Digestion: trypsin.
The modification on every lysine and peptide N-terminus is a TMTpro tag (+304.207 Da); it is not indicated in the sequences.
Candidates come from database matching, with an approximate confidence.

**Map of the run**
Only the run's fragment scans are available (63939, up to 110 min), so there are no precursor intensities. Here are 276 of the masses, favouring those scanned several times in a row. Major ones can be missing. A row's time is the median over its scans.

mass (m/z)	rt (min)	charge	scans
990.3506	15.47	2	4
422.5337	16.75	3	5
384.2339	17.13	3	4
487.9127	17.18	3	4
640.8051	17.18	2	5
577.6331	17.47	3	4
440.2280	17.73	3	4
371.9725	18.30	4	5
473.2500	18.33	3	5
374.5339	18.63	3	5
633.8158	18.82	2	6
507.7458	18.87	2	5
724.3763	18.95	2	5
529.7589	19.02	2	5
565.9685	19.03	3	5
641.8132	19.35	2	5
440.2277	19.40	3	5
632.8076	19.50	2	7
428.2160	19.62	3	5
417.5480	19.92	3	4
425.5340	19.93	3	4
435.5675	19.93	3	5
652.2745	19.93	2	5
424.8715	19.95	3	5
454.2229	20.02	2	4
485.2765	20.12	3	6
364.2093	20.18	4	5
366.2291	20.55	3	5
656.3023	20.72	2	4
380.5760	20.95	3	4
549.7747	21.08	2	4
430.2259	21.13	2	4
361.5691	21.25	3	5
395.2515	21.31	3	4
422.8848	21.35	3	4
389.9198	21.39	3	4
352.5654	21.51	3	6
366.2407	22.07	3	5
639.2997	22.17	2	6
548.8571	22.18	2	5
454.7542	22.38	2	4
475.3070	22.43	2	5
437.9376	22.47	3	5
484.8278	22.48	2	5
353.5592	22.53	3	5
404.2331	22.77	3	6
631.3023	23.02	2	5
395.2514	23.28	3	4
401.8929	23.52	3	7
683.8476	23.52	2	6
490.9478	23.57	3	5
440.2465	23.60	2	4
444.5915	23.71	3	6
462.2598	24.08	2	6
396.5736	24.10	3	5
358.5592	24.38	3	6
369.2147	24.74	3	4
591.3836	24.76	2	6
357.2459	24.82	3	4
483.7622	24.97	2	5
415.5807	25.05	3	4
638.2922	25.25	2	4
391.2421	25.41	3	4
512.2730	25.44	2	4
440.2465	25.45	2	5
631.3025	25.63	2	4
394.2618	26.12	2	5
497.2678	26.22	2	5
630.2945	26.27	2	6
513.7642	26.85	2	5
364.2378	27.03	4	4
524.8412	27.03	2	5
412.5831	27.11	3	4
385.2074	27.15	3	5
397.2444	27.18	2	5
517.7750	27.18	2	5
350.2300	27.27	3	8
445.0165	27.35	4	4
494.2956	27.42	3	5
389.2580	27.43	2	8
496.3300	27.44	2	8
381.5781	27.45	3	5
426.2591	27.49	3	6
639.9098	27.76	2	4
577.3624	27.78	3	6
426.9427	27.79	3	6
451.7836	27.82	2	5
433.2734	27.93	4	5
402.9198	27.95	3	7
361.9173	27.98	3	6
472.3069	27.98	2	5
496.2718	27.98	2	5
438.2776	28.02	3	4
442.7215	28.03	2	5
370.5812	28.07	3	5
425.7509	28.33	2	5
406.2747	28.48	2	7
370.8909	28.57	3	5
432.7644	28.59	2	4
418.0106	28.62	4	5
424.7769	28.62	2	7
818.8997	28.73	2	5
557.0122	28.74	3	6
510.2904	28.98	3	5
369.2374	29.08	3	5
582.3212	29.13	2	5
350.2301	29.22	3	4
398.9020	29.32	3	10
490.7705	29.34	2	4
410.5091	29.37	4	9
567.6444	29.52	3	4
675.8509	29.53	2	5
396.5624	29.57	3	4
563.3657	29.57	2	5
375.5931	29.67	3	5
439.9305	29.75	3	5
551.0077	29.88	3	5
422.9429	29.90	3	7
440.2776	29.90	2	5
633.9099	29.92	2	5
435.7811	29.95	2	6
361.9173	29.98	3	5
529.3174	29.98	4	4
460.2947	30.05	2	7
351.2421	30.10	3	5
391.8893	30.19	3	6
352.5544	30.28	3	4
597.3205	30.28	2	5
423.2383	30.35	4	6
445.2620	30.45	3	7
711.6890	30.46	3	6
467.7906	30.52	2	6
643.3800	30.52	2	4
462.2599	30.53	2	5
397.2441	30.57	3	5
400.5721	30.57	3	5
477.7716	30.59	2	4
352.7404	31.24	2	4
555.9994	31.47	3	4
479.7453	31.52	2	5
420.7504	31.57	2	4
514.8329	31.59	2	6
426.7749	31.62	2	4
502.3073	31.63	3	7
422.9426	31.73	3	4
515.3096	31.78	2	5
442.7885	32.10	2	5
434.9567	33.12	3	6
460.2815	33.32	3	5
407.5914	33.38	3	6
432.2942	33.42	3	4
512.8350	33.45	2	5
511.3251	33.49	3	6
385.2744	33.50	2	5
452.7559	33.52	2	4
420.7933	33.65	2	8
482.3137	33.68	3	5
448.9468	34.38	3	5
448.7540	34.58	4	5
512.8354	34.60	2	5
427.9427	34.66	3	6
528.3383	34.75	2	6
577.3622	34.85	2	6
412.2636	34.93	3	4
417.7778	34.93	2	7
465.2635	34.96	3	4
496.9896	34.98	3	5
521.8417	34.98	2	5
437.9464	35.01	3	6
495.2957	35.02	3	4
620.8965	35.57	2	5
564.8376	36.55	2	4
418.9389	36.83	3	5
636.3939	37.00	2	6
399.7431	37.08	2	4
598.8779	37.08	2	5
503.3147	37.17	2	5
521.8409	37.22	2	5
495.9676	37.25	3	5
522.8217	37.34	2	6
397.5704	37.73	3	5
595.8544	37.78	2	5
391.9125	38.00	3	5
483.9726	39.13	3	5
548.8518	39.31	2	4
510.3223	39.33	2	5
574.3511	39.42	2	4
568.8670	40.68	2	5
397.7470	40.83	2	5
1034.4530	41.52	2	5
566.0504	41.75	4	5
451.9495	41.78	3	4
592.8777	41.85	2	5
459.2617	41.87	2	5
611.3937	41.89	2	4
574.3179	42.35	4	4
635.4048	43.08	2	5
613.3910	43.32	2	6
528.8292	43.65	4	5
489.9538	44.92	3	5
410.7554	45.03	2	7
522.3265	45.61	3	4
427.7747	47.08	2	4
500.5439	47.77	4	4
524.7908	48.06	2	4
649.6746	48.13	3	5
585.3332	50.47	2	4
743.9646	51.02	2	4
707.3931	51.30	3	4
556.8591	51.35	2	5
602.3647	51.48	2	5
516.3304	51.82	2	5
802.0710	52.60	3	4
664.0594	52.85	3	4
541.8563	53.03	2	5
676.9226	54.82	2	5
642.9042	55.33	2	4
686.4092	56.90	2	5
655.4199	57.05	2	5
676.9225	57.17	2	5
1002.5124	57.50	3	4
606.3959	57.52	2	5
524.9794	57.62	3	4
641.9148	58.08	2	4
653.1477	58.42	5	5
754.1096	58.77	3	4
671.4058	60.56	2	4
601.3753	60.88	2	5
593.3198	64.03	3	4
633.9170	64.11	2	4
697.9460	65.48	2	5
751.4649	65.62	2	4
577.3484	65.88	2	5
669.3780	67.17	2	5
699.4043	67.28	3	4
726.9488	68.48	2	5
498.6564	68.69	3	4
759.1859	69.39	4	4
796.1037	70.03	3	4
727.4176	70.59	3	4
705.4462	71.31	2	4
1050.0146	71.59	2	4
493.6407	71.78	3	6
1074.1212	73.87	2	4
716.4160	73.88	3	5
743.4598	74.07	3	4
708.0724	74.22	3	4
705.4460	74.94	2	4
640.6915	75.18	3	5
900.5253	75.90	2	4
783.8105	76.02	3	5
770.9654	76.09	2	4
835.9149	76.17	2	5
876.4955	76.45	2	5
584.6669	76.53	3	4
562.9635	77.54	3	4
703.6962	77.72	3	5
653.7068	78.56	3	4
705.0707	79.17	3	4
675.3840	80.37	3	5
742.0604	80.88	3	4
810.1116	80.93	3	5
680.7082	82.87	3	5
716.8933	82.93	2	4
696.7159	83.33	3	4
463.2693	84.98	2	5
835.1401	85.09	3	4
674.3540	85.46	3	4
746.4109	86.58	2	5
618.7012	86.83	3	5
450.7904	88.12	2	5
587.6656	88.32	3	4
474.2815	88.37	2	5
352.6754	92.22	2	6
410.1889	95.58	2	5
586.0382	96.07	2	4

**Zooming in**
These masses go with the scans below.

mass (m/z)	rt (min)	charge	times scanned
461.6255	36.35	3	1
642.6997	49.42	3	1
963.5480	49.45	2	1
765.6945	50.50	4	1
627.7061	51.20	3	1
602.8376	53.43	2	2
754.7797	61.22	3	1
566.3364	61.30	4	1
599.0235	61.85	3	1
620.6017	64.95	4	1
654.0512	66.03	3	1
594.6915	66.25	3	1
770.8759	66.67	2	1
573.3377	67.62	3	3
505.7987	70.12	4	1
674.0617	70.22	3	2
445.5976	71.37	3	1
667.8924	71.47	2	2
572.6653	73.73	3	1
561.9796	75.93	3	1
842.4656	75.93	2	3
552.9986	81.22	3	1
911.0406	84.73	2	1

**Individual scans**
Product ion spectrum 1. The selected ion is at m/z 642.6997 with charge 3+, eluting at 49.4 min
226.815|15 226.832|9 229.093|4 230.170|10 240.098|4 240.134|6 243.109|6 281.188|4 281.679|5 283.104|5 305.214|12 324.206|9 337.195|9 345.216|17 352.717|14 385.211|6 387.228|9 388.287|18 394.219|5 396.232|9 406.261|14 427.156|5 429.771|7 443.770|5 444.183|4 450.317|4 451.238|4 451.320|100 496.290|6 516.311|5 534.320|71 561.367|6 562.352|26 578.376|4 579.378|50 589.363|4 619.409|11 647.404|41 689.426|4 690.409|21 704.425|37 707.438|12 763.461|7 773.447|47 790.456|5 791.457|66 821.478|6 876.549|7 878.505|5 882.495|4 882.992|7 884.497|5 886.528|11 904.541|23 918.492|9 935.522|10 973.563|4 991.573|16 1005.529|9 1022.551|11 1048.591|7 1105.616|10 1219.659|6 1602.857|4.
Fragment annotation: y1 +K 451.320, y2 +Q 579.378, y3 +Q 707.438, y4 +N 821.478, y5 +G 878.505, y6 +G 935.522, y7 +S 1022.551, b1 +T 406.261, b2 +Q 534.320, b3 +I 647.404, b4 +G 704.425, b5 +S 791.457, b6 +L 904.541, b7 +S 991.573, b8 +G 1048.591, b9 +G 1105.616, b10 +N 1219.659, y2-H2O 561.367, y2-NH3 562.352, y2-NH3 2+ 281.679, y3-H2O 689.426, y3-NH3 690.409, y6-NH3 918.492, y7-NH3 1005.529, b2-H2O 516.311, b5-H2O 773.447, b6-H2O 886.528, b7-H2O 973.563, a3 619.409, a5 763.461, a6 876.549, internal-GGN 229.093, internal-NQ 243.109, tag ion 305.214
Call: TQIGSLSGGNQQK 0.99

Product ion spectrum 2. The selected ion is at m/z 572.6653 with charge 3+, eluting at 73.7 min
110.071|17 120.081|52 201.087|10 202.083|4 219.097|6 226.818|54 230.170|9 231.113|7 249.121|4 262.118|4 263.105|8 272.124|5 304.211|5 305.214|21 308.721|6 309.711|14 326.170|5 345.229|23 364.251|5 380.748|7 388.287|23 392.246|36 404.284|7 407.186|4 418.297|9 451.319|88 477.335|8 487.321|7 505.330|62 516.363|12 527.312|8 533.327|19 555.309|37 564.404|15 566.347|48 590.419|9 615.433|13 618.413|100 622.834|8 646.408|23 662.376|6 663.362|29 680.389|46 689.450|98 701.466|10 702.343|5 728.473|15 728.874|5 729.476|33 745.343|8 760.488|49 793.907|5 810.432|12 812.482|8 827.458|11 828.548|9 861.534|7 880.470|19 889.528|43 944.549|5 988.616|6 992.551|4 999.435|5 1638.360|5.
Fragment annotation: y1 +K 451.319, y2 +D 566.347, y3 +N 680.389, y4 +F 827.458, b1 +S 392.246, b2 +I 505.330, b3 +L 618.413, b4 +A 689.450, b5 +A 760.488, b6 +E 889.528, y3-H2O 662.376, y3-NH3 663.362, y4-NH3 810.432, b2-H2O 487.321, a1 364.251, a2 477.335, a3 590.419, a6 861.534, internal-AE 201.087, internal-FN 262.118, internal-AAE 272.124, imm F 120.081, tag ion 305.214
Call: SILAAEFNDK 0.99

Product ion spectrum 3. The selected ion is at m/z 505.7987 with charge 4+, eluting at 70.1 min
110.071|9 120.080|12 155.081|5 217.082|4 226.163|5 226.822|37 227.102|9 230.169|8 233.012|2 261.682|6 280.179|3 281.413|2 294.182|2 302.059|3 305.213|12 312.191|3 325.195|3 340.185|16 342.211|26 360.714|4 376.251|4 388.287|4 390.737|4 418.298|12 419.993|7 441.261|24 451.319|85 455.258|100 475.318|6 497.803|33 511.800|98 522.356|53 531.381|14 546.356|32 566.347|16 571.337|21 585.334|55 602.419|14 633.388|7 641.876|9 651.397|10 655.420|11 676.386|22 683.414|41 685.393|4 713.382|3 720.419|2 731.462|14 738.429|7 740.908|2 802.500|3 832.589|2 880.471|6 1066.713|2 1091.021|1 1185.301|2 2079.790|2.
Fragment annotation: y1 +K 451.319, y1 2+ 226.163, y2 +A 522.356, y2 2+ 261.682, y3 +E 651.397, y4 +S 738.429, b1 +A 376.251, b2 +V 475.318, b3 +A 546.356, b4 +H 683.414, b4 2+ 342.211, b5 2+ +P 390.737, b6 2+ +E 455.258, b7 2+ +L 511.800, b8 2+ +F 585.334, b9 2+ +L 641.876, b10 2+ +S 685.393, y3-H2O 633.388, y4-H2O 720.419, y4-H2O 2+ 360.714, b10-H2O 2+ 676.386, b11-H2O 2+ 740.908, a4 655.420, internal-SE 217.082, internal-PE 227.102, internal-PEL 340.185, imm H 110.071, imm F 120.080, tag ion 305.213
Call: AVAHPELFLSEAK 0.99

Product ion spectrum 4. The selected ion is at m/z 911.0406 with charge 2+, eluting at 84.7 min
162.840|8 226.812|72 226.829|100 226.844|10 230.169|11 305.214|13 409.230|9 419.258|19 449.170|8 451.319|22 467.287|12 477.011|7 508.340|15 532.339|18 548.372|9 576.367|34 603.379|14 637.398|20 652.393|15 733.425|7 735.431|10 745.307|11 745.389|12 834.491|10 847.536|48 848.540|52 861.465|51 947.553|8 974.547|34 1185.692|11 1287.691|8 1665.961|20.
Fragment annotation: y1 +K 451.319, y2 +W 637.398, y4 +PI 847.536, b1 +N 419.258, b2 +I 532.339, b3 +A 603.379, b5 +EE 861.465, b6 +I 974.547, tag ion 305.214, y4 13C 848.540
Call: NIAEEIPIWK 0.99

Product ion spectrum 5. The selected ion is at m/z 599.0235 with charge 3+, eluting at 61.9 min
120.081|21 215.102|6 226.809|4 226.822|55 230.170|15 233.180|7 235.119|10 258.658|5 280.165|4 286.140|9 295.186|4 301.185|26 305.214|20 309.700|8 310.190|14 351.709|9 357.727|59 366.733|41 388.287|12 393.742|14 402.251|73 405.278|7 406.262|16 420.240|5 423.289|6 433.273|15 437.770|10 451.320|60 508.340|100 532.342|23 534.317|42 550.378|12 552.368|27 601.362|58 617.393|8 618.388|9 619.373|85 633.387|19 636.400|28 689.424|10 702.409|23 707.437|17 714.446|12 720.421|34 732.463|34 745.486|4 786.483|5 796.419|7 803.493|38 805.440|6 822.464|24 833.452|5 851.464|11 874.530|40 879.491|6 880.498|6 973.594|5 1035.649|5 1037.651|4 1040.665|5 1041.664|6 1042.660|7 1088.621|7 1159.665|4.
Fragment annotation: y1 +K 451.320, y2 +G 508.340, y3 +Q 636.400, y4 +A 707.437, y5 +N[Deamidated] 822.464, b2 +GA 433.273, b3 +V 532.342, b4 +S 619.373, b5 +L 732.463, b6 +A 803.493, b7 +A 874.530, b8 +V 973.594, b9 +N[Deamidated] 1088.621, b10 +A 1159.665, y3-H2O 618.388, y3-NH3 2+ 310.190, y4-H2O 689.424, y5-NH3 805.440, b4-H2O 601.362, b5-H2O 714.446, a2 405.278, internal-VN[Deamidated] 215.102, internal-AVN[Deamidated] 286.140, tag ion 305.214
Call: GAVSLAAVN[Deamidated]AQGK 0.99

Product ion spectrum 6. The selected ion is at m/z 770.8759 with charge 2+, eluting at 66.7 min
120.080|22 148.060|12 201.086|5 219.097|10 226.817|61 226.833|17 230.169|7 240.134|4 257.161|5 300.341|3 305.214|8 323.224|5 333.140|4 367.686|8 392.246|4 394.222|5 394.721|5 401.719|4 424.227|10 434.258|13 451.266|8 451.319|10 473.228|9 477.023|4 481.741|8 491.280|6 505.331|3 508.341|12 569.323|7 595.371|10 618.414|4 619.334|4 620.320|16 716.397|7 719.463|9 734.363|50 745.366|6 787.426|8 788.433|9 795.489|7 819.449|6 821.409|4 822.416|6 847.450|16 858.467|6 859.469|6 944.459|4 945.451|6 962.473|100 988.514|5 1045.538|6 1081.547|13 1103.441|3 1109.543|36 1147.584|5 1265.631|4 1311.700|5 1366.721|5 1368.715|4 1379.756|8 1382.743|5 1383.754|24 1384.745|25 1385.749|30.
Fragment annotation: y1 +E 148.060, y2 +A 219.097, y4 +GG 333.140, b1 +E 434.258, b2 +G 491.280, b3 +Q[Deamidated] 620.320, b4 +N 734.363, b5 +L 847.450, b6 +D 962.473, b7 +F 1109.543, b9 +VG 1265.631, y2-H2O 201.086, b6-H2O 944.459, b6-NH3 945.451, a5 819.449, a7 1081.547, imm F 120.080, tag ion 305.214
Call: EGQ[Deamidated]NLDFVGGAE 0.80; alternatively EGQN[Deamidated]LDFVGGAE 0.20

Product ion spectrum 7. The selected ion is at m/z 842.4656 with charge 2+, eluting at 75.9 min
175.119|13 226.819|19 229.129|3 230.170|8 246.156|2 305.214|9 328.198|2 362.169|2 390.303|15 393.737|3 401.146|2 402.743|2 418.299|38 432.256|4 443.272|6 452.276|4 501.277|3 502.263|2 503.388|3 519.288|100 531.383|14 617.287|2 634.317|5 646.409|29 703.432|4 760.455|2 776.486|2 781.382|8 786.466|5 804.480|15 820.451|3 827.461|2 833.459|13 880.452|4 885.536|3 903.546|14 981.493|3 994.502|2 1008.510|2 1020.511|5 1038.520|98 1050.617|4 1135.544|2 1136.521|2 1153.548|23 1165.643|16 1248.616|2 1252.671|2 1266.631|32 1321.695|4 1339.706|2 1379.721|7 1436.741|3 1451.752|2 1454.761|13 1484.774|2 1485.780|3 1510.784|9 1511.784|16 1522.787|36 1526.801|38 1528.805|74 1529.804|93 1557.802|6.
Fragment annotation: y1 +R 175.119, y2 +A 246.156, y4 +SV 432.256, y5 +S 519.288, y6 +D 634.317, y7 +F 781.382, y8 +V 880.452, y9 +T 981.493, y10 +G 1038.520, y11 +D 1153.548, y12 +I 1266.631, b1 +L 418.299, b2 +I 531.383, b3 +D 646.409, b4 +G 703.432, b5 +T 804.480, b6 +V 903.546, b7 +F 1050.617, b8 +D 1165.643, b9 +S 1252.671, b10 +S 1339.706, y2-NH3 229.129, y3-NH3 328.198, y5-H2O 501.277, y5-NH3 502.263, y6-NH3 617.287, y10-H2O 1020.511, y11-H2O 1135.544, y11-NH3 1136.521, y12-H2O 1248.616, b5-H2O 786.466, b6-H2O 885.536, b10-H2O 1321.695, a1 390.303, a2 503.388, a5 776.486, parent-H2O 2+ 833.459, internal-VFD 362.169, tag ion 305.214
Call: LIDGTVFDSSVAR 0.99

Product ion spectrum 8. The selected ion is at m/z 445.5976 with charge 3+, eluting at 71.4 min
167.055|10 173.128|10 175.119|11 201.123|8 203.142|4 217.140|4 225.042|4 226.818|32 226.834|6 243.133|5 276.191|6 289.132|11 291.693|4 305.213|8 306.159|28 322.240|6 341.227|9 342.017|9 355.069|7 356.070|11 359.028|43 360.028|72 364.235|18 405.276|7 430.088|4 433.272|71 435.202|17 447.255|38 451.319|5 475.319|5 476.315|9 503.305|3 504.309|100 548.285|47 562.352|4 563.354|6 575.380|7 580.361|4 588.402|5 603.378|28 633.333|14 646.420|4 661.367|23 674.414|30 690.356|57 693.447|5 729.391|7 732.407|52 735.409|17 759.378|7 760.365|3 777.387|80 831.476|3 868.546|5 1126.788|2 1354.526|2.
Fragment annotation: y1 +R 175.119, y2 +M 306.159, y3 +E 435.202, y4 +L 548.285, y5 +I 661.367, y6 +A 732.407, y7 +V 831.476, b1 +Q 433.272, b2 +A 504.309, b3 +V 603.378, b4 +A 674.414, y2-NH3 289.132, a1 405.276, a2 476.315, a3 575.380, a4 646.420, internal-LE 243.133, tag ion 305.213
Call: QAVAILEMR 0.99

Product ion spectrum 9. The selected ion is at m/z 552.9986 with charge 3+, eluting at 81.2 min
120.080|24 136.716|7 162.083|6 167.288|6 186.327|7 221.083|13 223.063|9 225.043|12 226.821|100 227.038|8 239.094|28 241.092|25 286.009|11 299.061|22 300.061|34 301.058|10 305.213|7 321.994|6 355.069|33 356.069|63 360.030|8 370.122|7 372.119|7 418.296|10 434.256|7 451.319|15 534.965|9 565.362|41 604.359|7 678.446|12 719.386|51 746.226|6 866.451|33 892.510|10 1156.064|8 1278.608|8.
Fragment annotation: y1 +K 451.319, y2 +N 565.362, y3 +I 678.446, b1 +E 434.256, b3 +VA 604.359, b4 +D 719.386, b5 +F 866.451, imm F 120.080, tag ion 305.213
Call: EVADFLINK 0.99

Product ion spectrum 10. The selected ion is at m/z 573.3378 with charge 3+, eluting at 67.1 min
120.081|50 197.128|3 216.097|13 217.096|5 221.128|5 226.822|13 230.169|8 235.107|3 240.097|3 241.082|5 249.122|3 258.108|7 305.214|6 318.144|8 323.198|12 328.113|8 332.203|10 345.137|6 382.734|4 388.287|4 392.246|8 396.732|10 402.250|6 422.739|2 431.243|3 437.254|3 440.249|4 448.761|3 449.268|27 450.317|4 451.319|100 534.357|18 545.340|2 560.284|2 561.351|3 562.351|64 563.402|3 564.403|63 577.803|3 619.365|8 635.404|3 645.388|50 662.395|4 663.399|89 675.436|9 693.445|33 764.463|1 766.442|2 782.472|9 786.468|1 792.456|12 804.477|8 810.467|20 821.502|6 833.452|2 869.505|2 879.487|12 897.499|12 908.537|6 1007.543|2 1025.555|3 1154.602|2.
Fragment annotation: y1 +K 451.319, y2 +L 564.403, y3 +E 693.445, y4 +Q 821.502, y5 +S 908.537, b1 +S 392.246, b2 +G 449.268, b3 +I 562.351, b4 +T 663.399, b5 +F 810.467, b6 +S 897.499, b7 +Q 1025.555, b8 +E 1154.602, y3-H2O 675.436, y4-NH3 804.477, y4-H2O 2+ 402.250, b4-H2O 645.388, b5-H2O 792.456, b6-H2O 879.487, b7-H2O 1007.543, a3 534.357, a4 635.404, a5 782.472, a6 869.505, internal-SQ 216.097, internal-FS-H2O 217.096, internal-TF-CO 221.128, internal-FS 235.107, internal-QE-H2O 240.097, internal-TF 249.122, internal-QE 258.108, internal-SQE 345.137, imm F 120.081, tag ion 305.214
Call: SGITFSQELK 0.99

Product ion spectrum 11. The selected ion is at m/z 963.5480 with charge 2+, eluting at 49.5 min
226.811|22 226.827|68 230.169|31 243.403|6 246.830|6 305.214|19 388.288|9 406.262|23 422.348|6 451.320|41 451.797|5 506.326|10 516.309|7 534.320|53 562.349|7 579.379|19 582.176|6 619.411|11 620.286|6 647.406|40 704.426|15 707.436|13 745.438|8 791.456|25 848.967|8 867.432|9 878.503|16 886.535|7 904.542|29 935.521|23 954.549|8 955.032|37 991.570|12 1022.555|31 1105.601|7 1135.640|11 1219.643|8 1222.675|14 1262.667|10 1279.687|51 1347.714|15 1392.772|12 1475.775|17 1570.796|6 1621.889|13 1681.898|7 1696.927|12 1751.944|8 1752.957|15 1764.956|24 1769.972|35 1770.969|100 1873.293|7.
The same neutral mass as scan 1, at another charge and at about the same time. Recurring here: scan 1's b6, b7, y1, y2, y3, y5, y6 and y7.
Fragment annotation: y1 +K 451.320, y2 +Q 579.379, y3 +Q 707.436, y5 +GN 878.503, y6 +G 935.521, y7 +S 1022.555, y8 +L 1135.640, y9 +S 1222.675, y10 +G 1279.687, y11 +I 1392.772, b1 +T 406.262, b2 +Q 534.320, b3 +I 647.406, b4 +G 704.426, b5 +S 791.456, b6 +L 904.542, b7 +S 991.570, b11 1347.714, b12 +Q 1475.775, y2-NH3 562.349, y10-NH3 1262.667, b2-H2O 516.309, b6-H2O 886.535, a2 506.326, a3 619.411, parent-H2O 2+ 954.549, parent-NH3 2+ 955.032, tag ion 305.214
Call: TQIGSLSGGNQQK 0.99

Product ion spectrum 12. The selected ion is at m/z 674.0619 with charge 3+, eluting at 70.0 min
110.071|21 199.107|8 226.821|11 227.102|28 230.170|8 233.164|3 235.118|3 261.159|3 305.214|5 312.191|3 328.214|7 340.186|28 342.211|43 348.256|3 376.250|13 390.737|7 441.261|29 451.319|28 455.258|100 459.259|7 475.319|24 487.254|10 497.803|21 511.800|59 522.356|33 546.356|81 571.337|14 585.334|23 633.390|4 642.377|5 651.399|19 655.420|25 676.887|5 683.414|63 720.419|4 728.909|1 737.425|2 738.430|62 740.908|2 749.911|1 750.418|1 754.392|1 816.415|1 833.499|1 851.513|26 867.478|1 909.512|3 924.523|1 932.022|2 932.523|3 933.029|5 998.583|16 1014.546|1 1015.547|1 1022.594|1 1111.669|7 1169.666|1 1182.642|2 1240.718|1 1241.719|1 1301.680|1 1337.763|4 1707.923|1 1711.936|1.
The same neutral mass as scan 3, in a different charge state and at about the same time. Recurring here: scan 3's b5 2+, b6 2+, b7 2+, b8 2+, y1, y2, y3 and y4.
Fragment annotation: y1 +K 451.319, y2 +A 522.356, y3 +E 651.399, y4 +S 738.430, y5 +L 851.513, y6 +F 998.583, y7 +L 1111.669, y8 +E 1240.718, y9 +P 1337.763, b1 +A 376.250, b2 +V 475.319, b3 +A 546.356, b4 +H 683.414, b4 2+ 342.211, b5 2+ +P 390.737, b6 +E 909.512, b6 2+ 455.258, b7 +L 1022.594, b7 2+ 511.800, b8 +F 1169.666, b8 2+ 585.334, b11 2+ +LSE 749.911, y3-H2O 633.390, y4-H2O 720.419, y5-H2O 833.499, y10-H2O 2+ 728.909, b11-H2O 2+ 740.908, a1 348.256, a4 655.420, internal-PE-CO 199.107, internal-PE 227.102, internal-LF-CO 233.164, internal-HP 235.118, internal-LF 261.159, internal-PEL 340.186, internal-PELF 487.254, imm H 110.071, tag ion 305.214, b11 2+ 13C 750.418, y8 13C 1241.719
Call: AVAHPELFLSEAK 0.99

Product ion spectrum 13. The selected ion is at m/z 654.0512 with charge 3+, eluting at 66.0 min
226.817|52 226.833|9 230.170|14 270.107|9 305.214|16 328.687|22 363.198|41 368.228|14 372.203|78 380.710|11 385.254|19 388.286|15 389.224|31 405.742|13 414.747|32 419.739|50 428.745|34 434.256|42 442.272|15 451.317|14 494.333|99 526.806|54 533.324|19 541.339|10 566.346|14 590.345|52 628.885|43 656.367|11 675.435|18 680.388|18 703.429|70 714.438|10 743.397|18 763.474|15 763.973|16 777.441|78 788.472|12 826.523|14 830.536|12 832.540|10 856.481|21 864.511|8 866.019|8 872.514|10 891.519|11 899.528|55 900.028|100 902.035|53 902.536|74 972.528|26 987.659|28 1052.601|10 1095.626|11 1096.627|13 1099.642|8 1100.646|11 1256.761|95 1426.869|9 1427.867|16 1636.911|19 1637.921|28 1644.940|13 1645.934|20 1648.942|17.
Fragment annotation: y1 +K 451.317, y2 +D 566.346, y3 +N 680.388, y4 +P 777.441, y4 2+ 389.224, b1 +H 442.272, b2 +V 541.339, b3 +D 656.367, b3 2+ 328.687, b4 +S 743.397, b4 2+ 372.203, b5 +L 856.481, b5 2+ 428.745, y4-NH3 2+ 380.710, y5-H2O 872.514, b4-H2O 2+ 363.198, b5-H2O 2+ 419.739, b7-H2O 1052.601, b7-H2O 2+ 526.806, tag ion 305.214
Call: HVDSLITIPNDK 0.99
Probably mixed in: EVGIPGDLGKPIR, 3+, precursor 653.73. Ions: y3 385.254, b2 533.324, b3 590.345, b4 703.429, b7 972.528, y6 987.659, y9 1256.761, y11 1426.869

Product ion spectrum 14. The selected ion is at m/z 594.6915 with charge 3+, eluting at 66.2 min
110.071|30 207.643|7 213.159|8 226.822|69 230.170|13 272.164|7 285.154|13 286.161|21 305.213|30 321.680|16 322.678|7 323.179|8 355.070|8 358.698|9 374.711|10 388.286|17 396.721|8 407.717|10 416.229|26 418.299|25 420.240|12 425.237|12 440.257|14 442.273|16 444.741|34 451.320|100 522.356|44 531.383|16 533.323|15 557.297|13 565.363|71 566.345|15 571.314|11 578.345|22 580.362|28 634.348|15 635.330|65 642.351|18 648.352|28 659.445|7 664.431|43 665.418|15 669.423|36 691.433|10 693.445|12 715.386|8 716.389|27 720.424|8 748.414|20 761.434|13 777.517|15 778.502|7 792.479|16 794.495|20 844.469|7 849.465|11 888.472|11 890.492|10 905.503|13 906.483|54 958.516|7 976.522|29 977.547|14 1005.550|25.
Fragment annotation: y1 +K 451.320, y2 +N 565.363, y3 +V 664.431, y4 +I 777.517, b1 +N[Deamidated] 420.240, b3 +TN 635.330, b4 +I 748.414, b5 +T 849.465, b6 +G 906.483, b7 +V 1005.550, b6-H2O 888.472, a4 720.424, tag ion 305.213
Call: N[Deamidated]TNITGVIVNK 0.98

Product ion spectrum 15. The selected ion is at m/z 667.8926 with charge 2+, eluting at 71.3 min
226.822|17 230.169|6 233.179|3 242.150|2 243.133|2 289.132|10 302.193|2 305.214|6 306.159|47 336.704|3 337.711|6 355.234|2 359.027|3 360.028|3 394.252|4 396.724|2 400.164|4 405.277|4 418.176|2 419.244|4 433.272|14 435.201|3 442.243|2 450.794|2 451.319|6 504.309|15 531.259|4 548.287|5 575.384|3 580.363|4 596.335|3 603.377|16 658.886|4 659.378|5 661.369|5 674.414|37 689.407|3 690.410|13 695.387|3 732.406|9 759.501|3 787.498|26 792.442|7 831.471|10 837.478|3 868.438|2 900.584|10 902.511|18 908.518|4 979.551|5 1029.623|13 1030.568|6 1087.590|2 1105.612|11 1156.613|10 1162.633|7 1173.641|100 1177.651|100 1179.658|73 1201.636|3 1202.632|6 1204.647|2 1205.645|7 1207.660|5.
Same neutral mass as scan 8, in a different charge state and at about the same time. Recurring here: scan 8's b3, b4, y2, y3, y4, y5, y6 and y7.
Fragment annotation: y2 +MR 306.159, y3 +E 435.201, y4 +L 548.287, y5 +I 661.369, y6 +A 732.406, y7 +V 831.471, y8 +A 902.511, b1 +Q 433.272, b2 +A 504.309, b3 +V 603.377, b4 +A 674.414, b5 +I 787.498, b6 +L 900.584, b7 +E 1029.623, y2-NH3 289.132, y3-NH3 418.176, y4-NH3 531.259, a1 405.277, a3 575.384, a5 759.501, parent-H2O 2+ 658.886, parent-NH3 2+ 659.378, internal-AVA 242.150, internal-AVAI 355.234, tag ion 305.214
Call: QAVAILEMR 0.99
Probably mixed in: LGSQFAAMTPDEK, 3+, precursor 668.36. Ions: y1 451.319, y2 580.363, b4 690.410, y3 695.387, y4 792.442, b5 837.478, b6 908.518, b7 979.551

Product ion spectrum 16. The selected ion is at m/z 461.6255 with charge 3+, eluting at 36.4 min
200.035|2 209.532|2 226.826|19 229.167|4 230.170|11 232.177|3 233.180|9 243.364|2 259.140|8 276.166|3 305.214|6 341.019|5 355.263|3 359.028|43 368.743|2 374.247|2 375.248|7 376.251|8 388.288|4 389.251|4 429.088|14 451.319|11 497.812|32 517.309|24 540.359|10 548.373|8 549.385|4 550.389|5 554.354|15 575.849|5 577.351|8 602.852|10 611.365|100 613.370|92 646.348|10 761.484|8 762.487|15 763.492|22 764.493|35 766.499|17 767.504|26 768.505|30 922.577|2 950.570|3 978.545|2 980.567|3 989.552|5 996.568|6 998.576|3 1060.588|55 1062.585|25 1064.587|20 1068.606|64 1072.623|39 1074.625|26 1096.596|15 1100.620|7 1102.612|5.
Fragment annotation: y2 +TR 276.166, y3 +L 389.251, y5 +AG 517.309, y6 +E 646.348, b4 2+ 497.812, b5 2+ +L 554.354, y2-NH3 259.140, tag ion 305.214
Call: KEAGLTR 0.90

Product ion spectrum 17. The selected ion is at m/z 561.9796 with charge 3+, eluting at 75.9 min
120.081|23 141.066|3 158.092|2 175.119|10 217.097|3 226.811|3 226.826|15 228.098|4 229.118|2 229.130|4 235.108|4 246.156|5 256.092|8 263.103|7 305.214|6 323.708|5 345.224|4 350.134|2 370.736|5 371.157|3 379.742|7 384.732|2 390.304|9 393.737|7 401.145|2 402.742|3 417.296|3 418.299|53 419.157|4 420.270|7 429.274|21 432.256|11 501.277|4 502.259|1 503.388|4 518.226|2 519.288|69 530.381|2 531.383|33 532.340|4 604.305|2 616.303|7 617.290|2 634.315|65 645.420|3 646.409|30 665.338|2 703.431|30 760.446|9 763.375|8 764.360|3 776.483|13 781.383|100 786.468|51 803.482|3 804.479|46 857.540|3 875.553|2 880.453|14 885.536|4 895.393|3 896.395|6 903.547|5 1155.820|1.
Same neutral mass as scan 7, at another charge and at about the same time. Shared peaks include scan 7's b6, y1, y2, y4, y5, y6, y7 and y8.
Fragment annotation: y1 +R 175.119, y2 +A 246.156, y3 +V 345.224, y4 +S 432.256, y5 +S 519.288, y6 +D 634.315, y7 +F 781.383, y8 +V 880.453, b1 +L 418.299, b2 +I 531.383, b3 +D 646.409, b4 +G 703.431, b5 +T 804.479, b6 +V 903.547, y1-NH3 158.092, y2-NH3 229.130, y5-H2O 501.277, y5-NH3 502.259, y6-H2O 616.303, y6-NH3 617.290, y7-H2O 763.375, y7-NH3 764.360, b5-H2O 786.468, b6-H2O 885.536, a1 390.304, a2 503.388, a5 776.483, a6 875.553, internal-ID 229.118, internal-FD-CO 235.108, internal-FD 263.103, internal-FDS 350.134, imm F 120.081, tag ion 305.214
Call: LIDGTVFDSSVAR 0.99

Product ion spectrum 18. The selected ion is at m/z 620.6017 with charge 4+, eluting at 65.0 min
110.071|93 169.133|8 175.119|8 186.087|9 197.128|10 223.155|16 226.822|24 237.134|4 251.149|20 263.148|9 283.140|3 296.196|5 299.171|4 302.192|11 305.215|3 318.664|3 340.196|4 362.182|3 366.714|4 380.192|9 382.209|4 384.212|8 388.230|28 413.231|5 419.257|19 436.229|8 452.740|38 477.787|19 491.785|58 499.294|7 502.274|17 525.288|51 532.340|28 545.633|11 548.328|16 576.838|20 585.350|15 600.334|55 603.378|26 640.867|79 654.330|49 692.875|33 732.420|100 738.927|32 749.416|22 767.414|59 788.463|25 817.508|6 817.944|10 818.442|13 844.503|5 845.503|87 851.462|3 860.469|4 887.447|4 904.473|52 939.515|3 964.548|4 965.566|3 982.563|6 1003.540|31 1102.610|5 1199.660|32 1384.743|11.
Fragment annotation: y1 +R 175.119, y4 +GVG 388.230, y5 +H 525.288, y5 2+ 263.148, y6 +E 654.330, y7 +L 767.414, y7 2+ 384.212, y8 +H 904.473, y8 2+ 452.740, y9 +V 1003.540, y9 2+ 502.274, y10 +V 1102.610, y11 +P 1199.660, y11 2+ 600.334, y13 +GQ 1384.743, y13 2+ 692.875, y14 2+ +I 749.416, y15 2+ +H 817.944, y15 3+ 545.633, b1 +N 419.257, b2 +L 532.340, b3 +A 603.378, b4 +E 732.420, b5 +L 845.503, b6 +H 982.563, b6 2+ 491.785, b7 2+ +I 548.328, b8 2+ +G 576.838, b9 2+ +Q 640.867, b11 2+ +PV 738.927, b12 2+ +V 788.463, y6-H2O 2+ 318.664, y8-NH3 887.447, b6-H2O 964.548, a5 817.508, internal-PV-CO 169.133, internal-GQ 186.087, internal-PV 197.128, internal-LH-CO 223.155, internal-VH 237.134, internal-LH 251.149, internal-GQP 283.140, internal-PVV 296.196, internal-IGQ 299.171, internal-ELH-H2O 362.182, internal-ELH 380.192, internal-GQPV 382.209, internal-HIGQ 436.229, imm H 110.071, tag ion 305.215, y15 2+ 13C 818.442
Call: NLAELHIGQPVVHLEHGVGR 0.99

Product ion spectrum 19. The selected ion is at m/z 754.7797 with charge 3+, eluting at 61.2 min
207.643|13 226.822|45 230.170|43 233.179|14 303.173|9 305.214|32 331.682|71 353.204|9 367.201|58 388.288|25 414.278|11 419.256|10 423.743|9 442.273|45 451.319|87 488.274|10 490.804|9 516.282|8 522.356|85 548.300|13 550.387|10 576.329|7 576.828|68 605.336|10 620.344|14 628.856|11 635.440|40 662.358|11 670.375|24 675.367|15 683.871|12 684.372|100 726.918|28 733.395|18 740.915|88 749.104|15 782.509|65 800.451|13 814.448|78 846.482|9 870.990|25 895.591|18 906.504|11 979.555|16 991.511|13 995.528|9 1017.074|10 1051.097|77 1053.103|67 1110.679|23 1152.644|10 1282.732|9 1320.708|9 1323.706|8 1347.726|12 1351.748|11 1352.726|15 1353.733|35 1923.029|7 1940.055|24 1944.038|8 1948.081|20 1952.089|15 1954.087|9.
Fragment annotation: y1 +K 451.319, y2 +A 522.356, y3 +I 635.440, y4 +F 782.509, y5 +I 895.591, y7 +SQ 1110.679, y9 +GD 1282.732, b1 +N 419.256, b2 +E 548.300, b3 2+ +K 490.804, b5 +GD 1152.644, b5 2+ 576.828, b6 2+ +S 620.344, b7 2+ +Q 684.372, b8 2+ +I 740.915, b9 2+ +F 814.448, b10 2+ +I 870.990, b11 2+ +A 906.504, b7-H2O 2+ 675.367, parent-NH3 3+ 749.104, tag ion 305.214
Call: NEKGDSQIFIAK 0.99

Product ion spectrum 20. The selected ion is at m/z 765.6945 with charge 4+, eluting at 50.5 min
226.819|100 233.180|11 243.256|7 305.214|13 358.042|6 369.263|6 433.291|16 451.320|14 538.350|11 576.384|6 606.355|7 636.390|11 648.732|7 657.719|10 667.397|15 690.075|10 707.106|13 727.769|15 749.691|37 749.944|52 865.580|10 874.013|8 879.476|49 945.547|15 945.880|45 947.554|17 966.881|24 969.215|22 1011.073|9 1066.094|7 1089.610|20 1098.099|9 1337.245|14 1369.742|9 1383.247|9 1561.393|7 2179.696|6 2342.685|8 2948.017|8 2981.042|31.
Fragment annotation: y1 +K 451.320, y2 +S 538.350, y3 +E 667.397, y5 +PD 879.476, y7 +PL 1089.610, y14 2+ 1098.099, b1 2+ +K 369.263, b2 +Q 865.580, b2 2+ 433.291, b9 3+ 657.719, b10 3+ +P 690.075, b11 3+ +L 727.769, y14-CH4SO 2+ 1066.094, parent-CH4SO 4+ 749.691, tag ion 305.214, parent-CH4SO 4+ 13C 749.944
Call: KQPM[Oxidation]TVDNKPLPDESK 0.99

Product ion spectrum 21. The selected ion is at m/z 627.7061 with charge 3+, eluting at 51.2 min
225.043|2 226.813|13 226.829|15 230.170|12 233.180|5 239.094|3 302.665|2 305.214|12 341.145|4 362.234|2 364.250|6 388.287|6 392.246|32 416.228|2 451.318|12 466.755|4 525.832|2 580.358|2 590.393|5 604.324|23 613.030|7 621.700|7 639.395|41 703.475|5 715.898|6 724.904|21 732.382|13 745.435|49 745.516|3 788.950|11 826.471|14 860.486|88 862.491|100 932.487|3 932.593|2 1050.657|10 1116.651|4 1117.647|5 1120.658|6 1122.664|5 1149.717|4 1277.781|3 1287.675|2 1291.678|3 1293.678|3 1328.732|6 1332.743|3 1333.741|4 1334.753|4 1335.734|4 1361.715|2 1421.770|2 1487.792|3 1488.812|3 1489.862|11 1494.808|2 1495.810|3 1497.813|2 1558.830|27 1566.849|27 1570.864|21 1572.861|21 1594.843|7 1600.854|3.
Fragment annotation: y1 +K 451.318, y6 1050.657, y6 2+ 525.832, y7 +V 1149.717, y8 +Q 1277.781, y8 2+ 639.395, y10 +PD 1489.862, y10 2+ 745.435, b1 +S 392.246, b3 +PD 604.324, b4 +Q 732.382, b10 2+ 715.898, y2-NH3 590.393, y3-NH3 703.475, a1 364.250, parent-H2O 3+ 621.700, internal-PDQ 341.145, tag ion 305.214
Call: SPDQVTQTLRK 0.99

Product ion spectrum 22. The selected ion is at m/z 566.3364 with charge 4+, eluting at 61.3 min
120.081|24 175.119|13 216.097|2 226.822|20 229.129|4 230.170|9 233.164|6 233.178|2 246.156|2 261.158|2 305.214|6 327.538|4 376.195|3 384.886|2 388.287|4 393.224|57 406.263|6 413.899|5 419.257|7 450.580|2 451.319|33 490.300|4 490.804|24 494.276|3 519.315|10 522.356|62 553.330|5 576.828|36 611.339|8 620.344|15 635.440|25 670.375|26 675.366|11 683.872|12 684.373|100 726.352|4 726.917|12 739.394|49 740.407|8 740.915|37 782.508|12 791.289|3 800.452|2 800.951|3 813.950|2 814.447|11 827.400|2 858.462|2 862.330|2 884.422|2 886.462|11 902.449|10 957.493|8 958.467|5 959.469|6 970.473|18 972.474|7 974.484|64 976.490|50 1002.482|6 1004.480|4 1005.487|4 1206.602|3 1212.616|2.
The same neutral mass as scan 19, at another charge and at about the same time. Shared peaks include scan 19's b6 2+, b7 2+, b8 2+, b9 2+, y1, y2, y3 and y4.
Fragment annotation: y1 +K 451.319, y2 +A 522.356, y3 +I 635.440, y4 +F 782.508, b1 +N 419.257, b3 2+ +EK 490.804, b4 2+ +G 519.315, b5 2+ +D 576.828, b6 2+ +S 620.344, b7 2+ +Q 684.373, b8 2+ +I 740.915, b9 2+ +F 814.447, b6-H2O 2+ 611.339, b7-H2O 2+ 675.366, internal-SQ 216.097, internal-IF-CO 233.164, internal-IF 261.158, imm F 120.081, tag ion 305.214
Call: NEKGDSQIFIAK 0.99

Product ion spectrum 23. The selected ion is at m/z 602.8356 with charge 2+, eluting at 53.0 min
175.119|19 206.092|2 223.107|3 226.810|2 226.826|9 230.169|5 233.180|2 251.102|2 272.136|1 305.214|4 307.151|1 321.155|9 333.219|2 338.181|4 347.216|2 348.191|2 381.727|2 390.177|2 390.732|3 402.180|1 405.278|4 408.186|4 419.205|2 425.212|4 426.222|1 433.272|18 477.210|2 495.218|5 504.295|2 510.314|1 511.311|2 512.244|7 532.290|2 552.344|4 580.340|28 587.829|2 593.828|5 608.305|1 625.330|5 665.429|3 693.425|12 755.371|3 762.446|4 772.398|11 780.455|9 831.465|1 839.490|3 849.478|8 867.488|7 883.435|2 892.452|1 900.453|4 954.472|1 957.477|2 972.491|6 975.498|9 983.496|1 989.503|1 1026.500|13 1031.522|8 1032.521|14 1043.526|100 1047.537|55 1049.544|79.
Fragment annotation: y1 +R 175.119, y2 +Y 338.181, y3 +S 425.212, y4 +S 512.244, y5 +I 625.330, y6 +F 772.398, b1 +Q 433.272, b2 +F 580.340, b3 +I 693.425, b4 +S 780.455, b5 +S 867.488, y2-NH3 321.155, y3-NH3 408.186, y4-NH3 495.218, y5-NH3 608.305, y6-NH3 755.371, b4-H2O 762.446, b5-H2O 849.478, a1 405.278, a2 552.344, a3 665.429, a5 839.490, parent-H2O 2+ 593.828, internal-FIS 348.191, tag ion 305.214
Call: QFISSYR 0.99

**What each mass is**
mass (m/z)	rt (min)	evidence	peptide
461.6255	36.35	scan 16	KEAGLTR
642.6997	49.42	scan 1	TQIGSLSGGNQQK
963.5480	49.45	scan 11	TQIGSLSGGNQQK
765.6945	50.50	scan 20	KQPM[Oxidation]TVDNKPLPDESK
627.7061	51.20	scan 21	SPDQVTQTLRK
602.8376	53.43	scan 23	QFISSYR
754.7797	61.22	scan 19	NEKGDSQIFIAK
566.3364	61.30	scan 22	NEKGDSQIFIAK
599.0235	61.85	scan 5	GAVSLAAVN[Deamidated]AQGK
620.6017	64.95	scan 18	NLAELHIGQPVVHLEHGVGR
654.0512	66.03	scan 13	HVDSLITIPNDK
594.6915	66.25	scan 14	N[Deamidated]TNITGVIVNK
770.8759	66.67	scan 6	EGQ[Deamidated]NLDFVGGAE (site uncertain)
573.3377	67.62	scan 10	SGITFSQELK
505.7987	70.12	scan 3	AVAHPELFLSEAK
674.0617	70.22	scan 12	AVAHPELFLSEAK
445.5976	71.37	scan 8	QAVAILEMR
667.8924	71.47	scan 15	QAVAILEMR
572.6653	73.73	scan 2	SILAAEFNDK
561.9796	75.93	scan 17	LIDGTVFDSSVAR
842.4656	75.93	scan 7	LIDGTVFDSSVAR
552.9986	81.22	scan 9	EVADFLINK
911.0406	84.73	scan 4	NIAEEIPIWK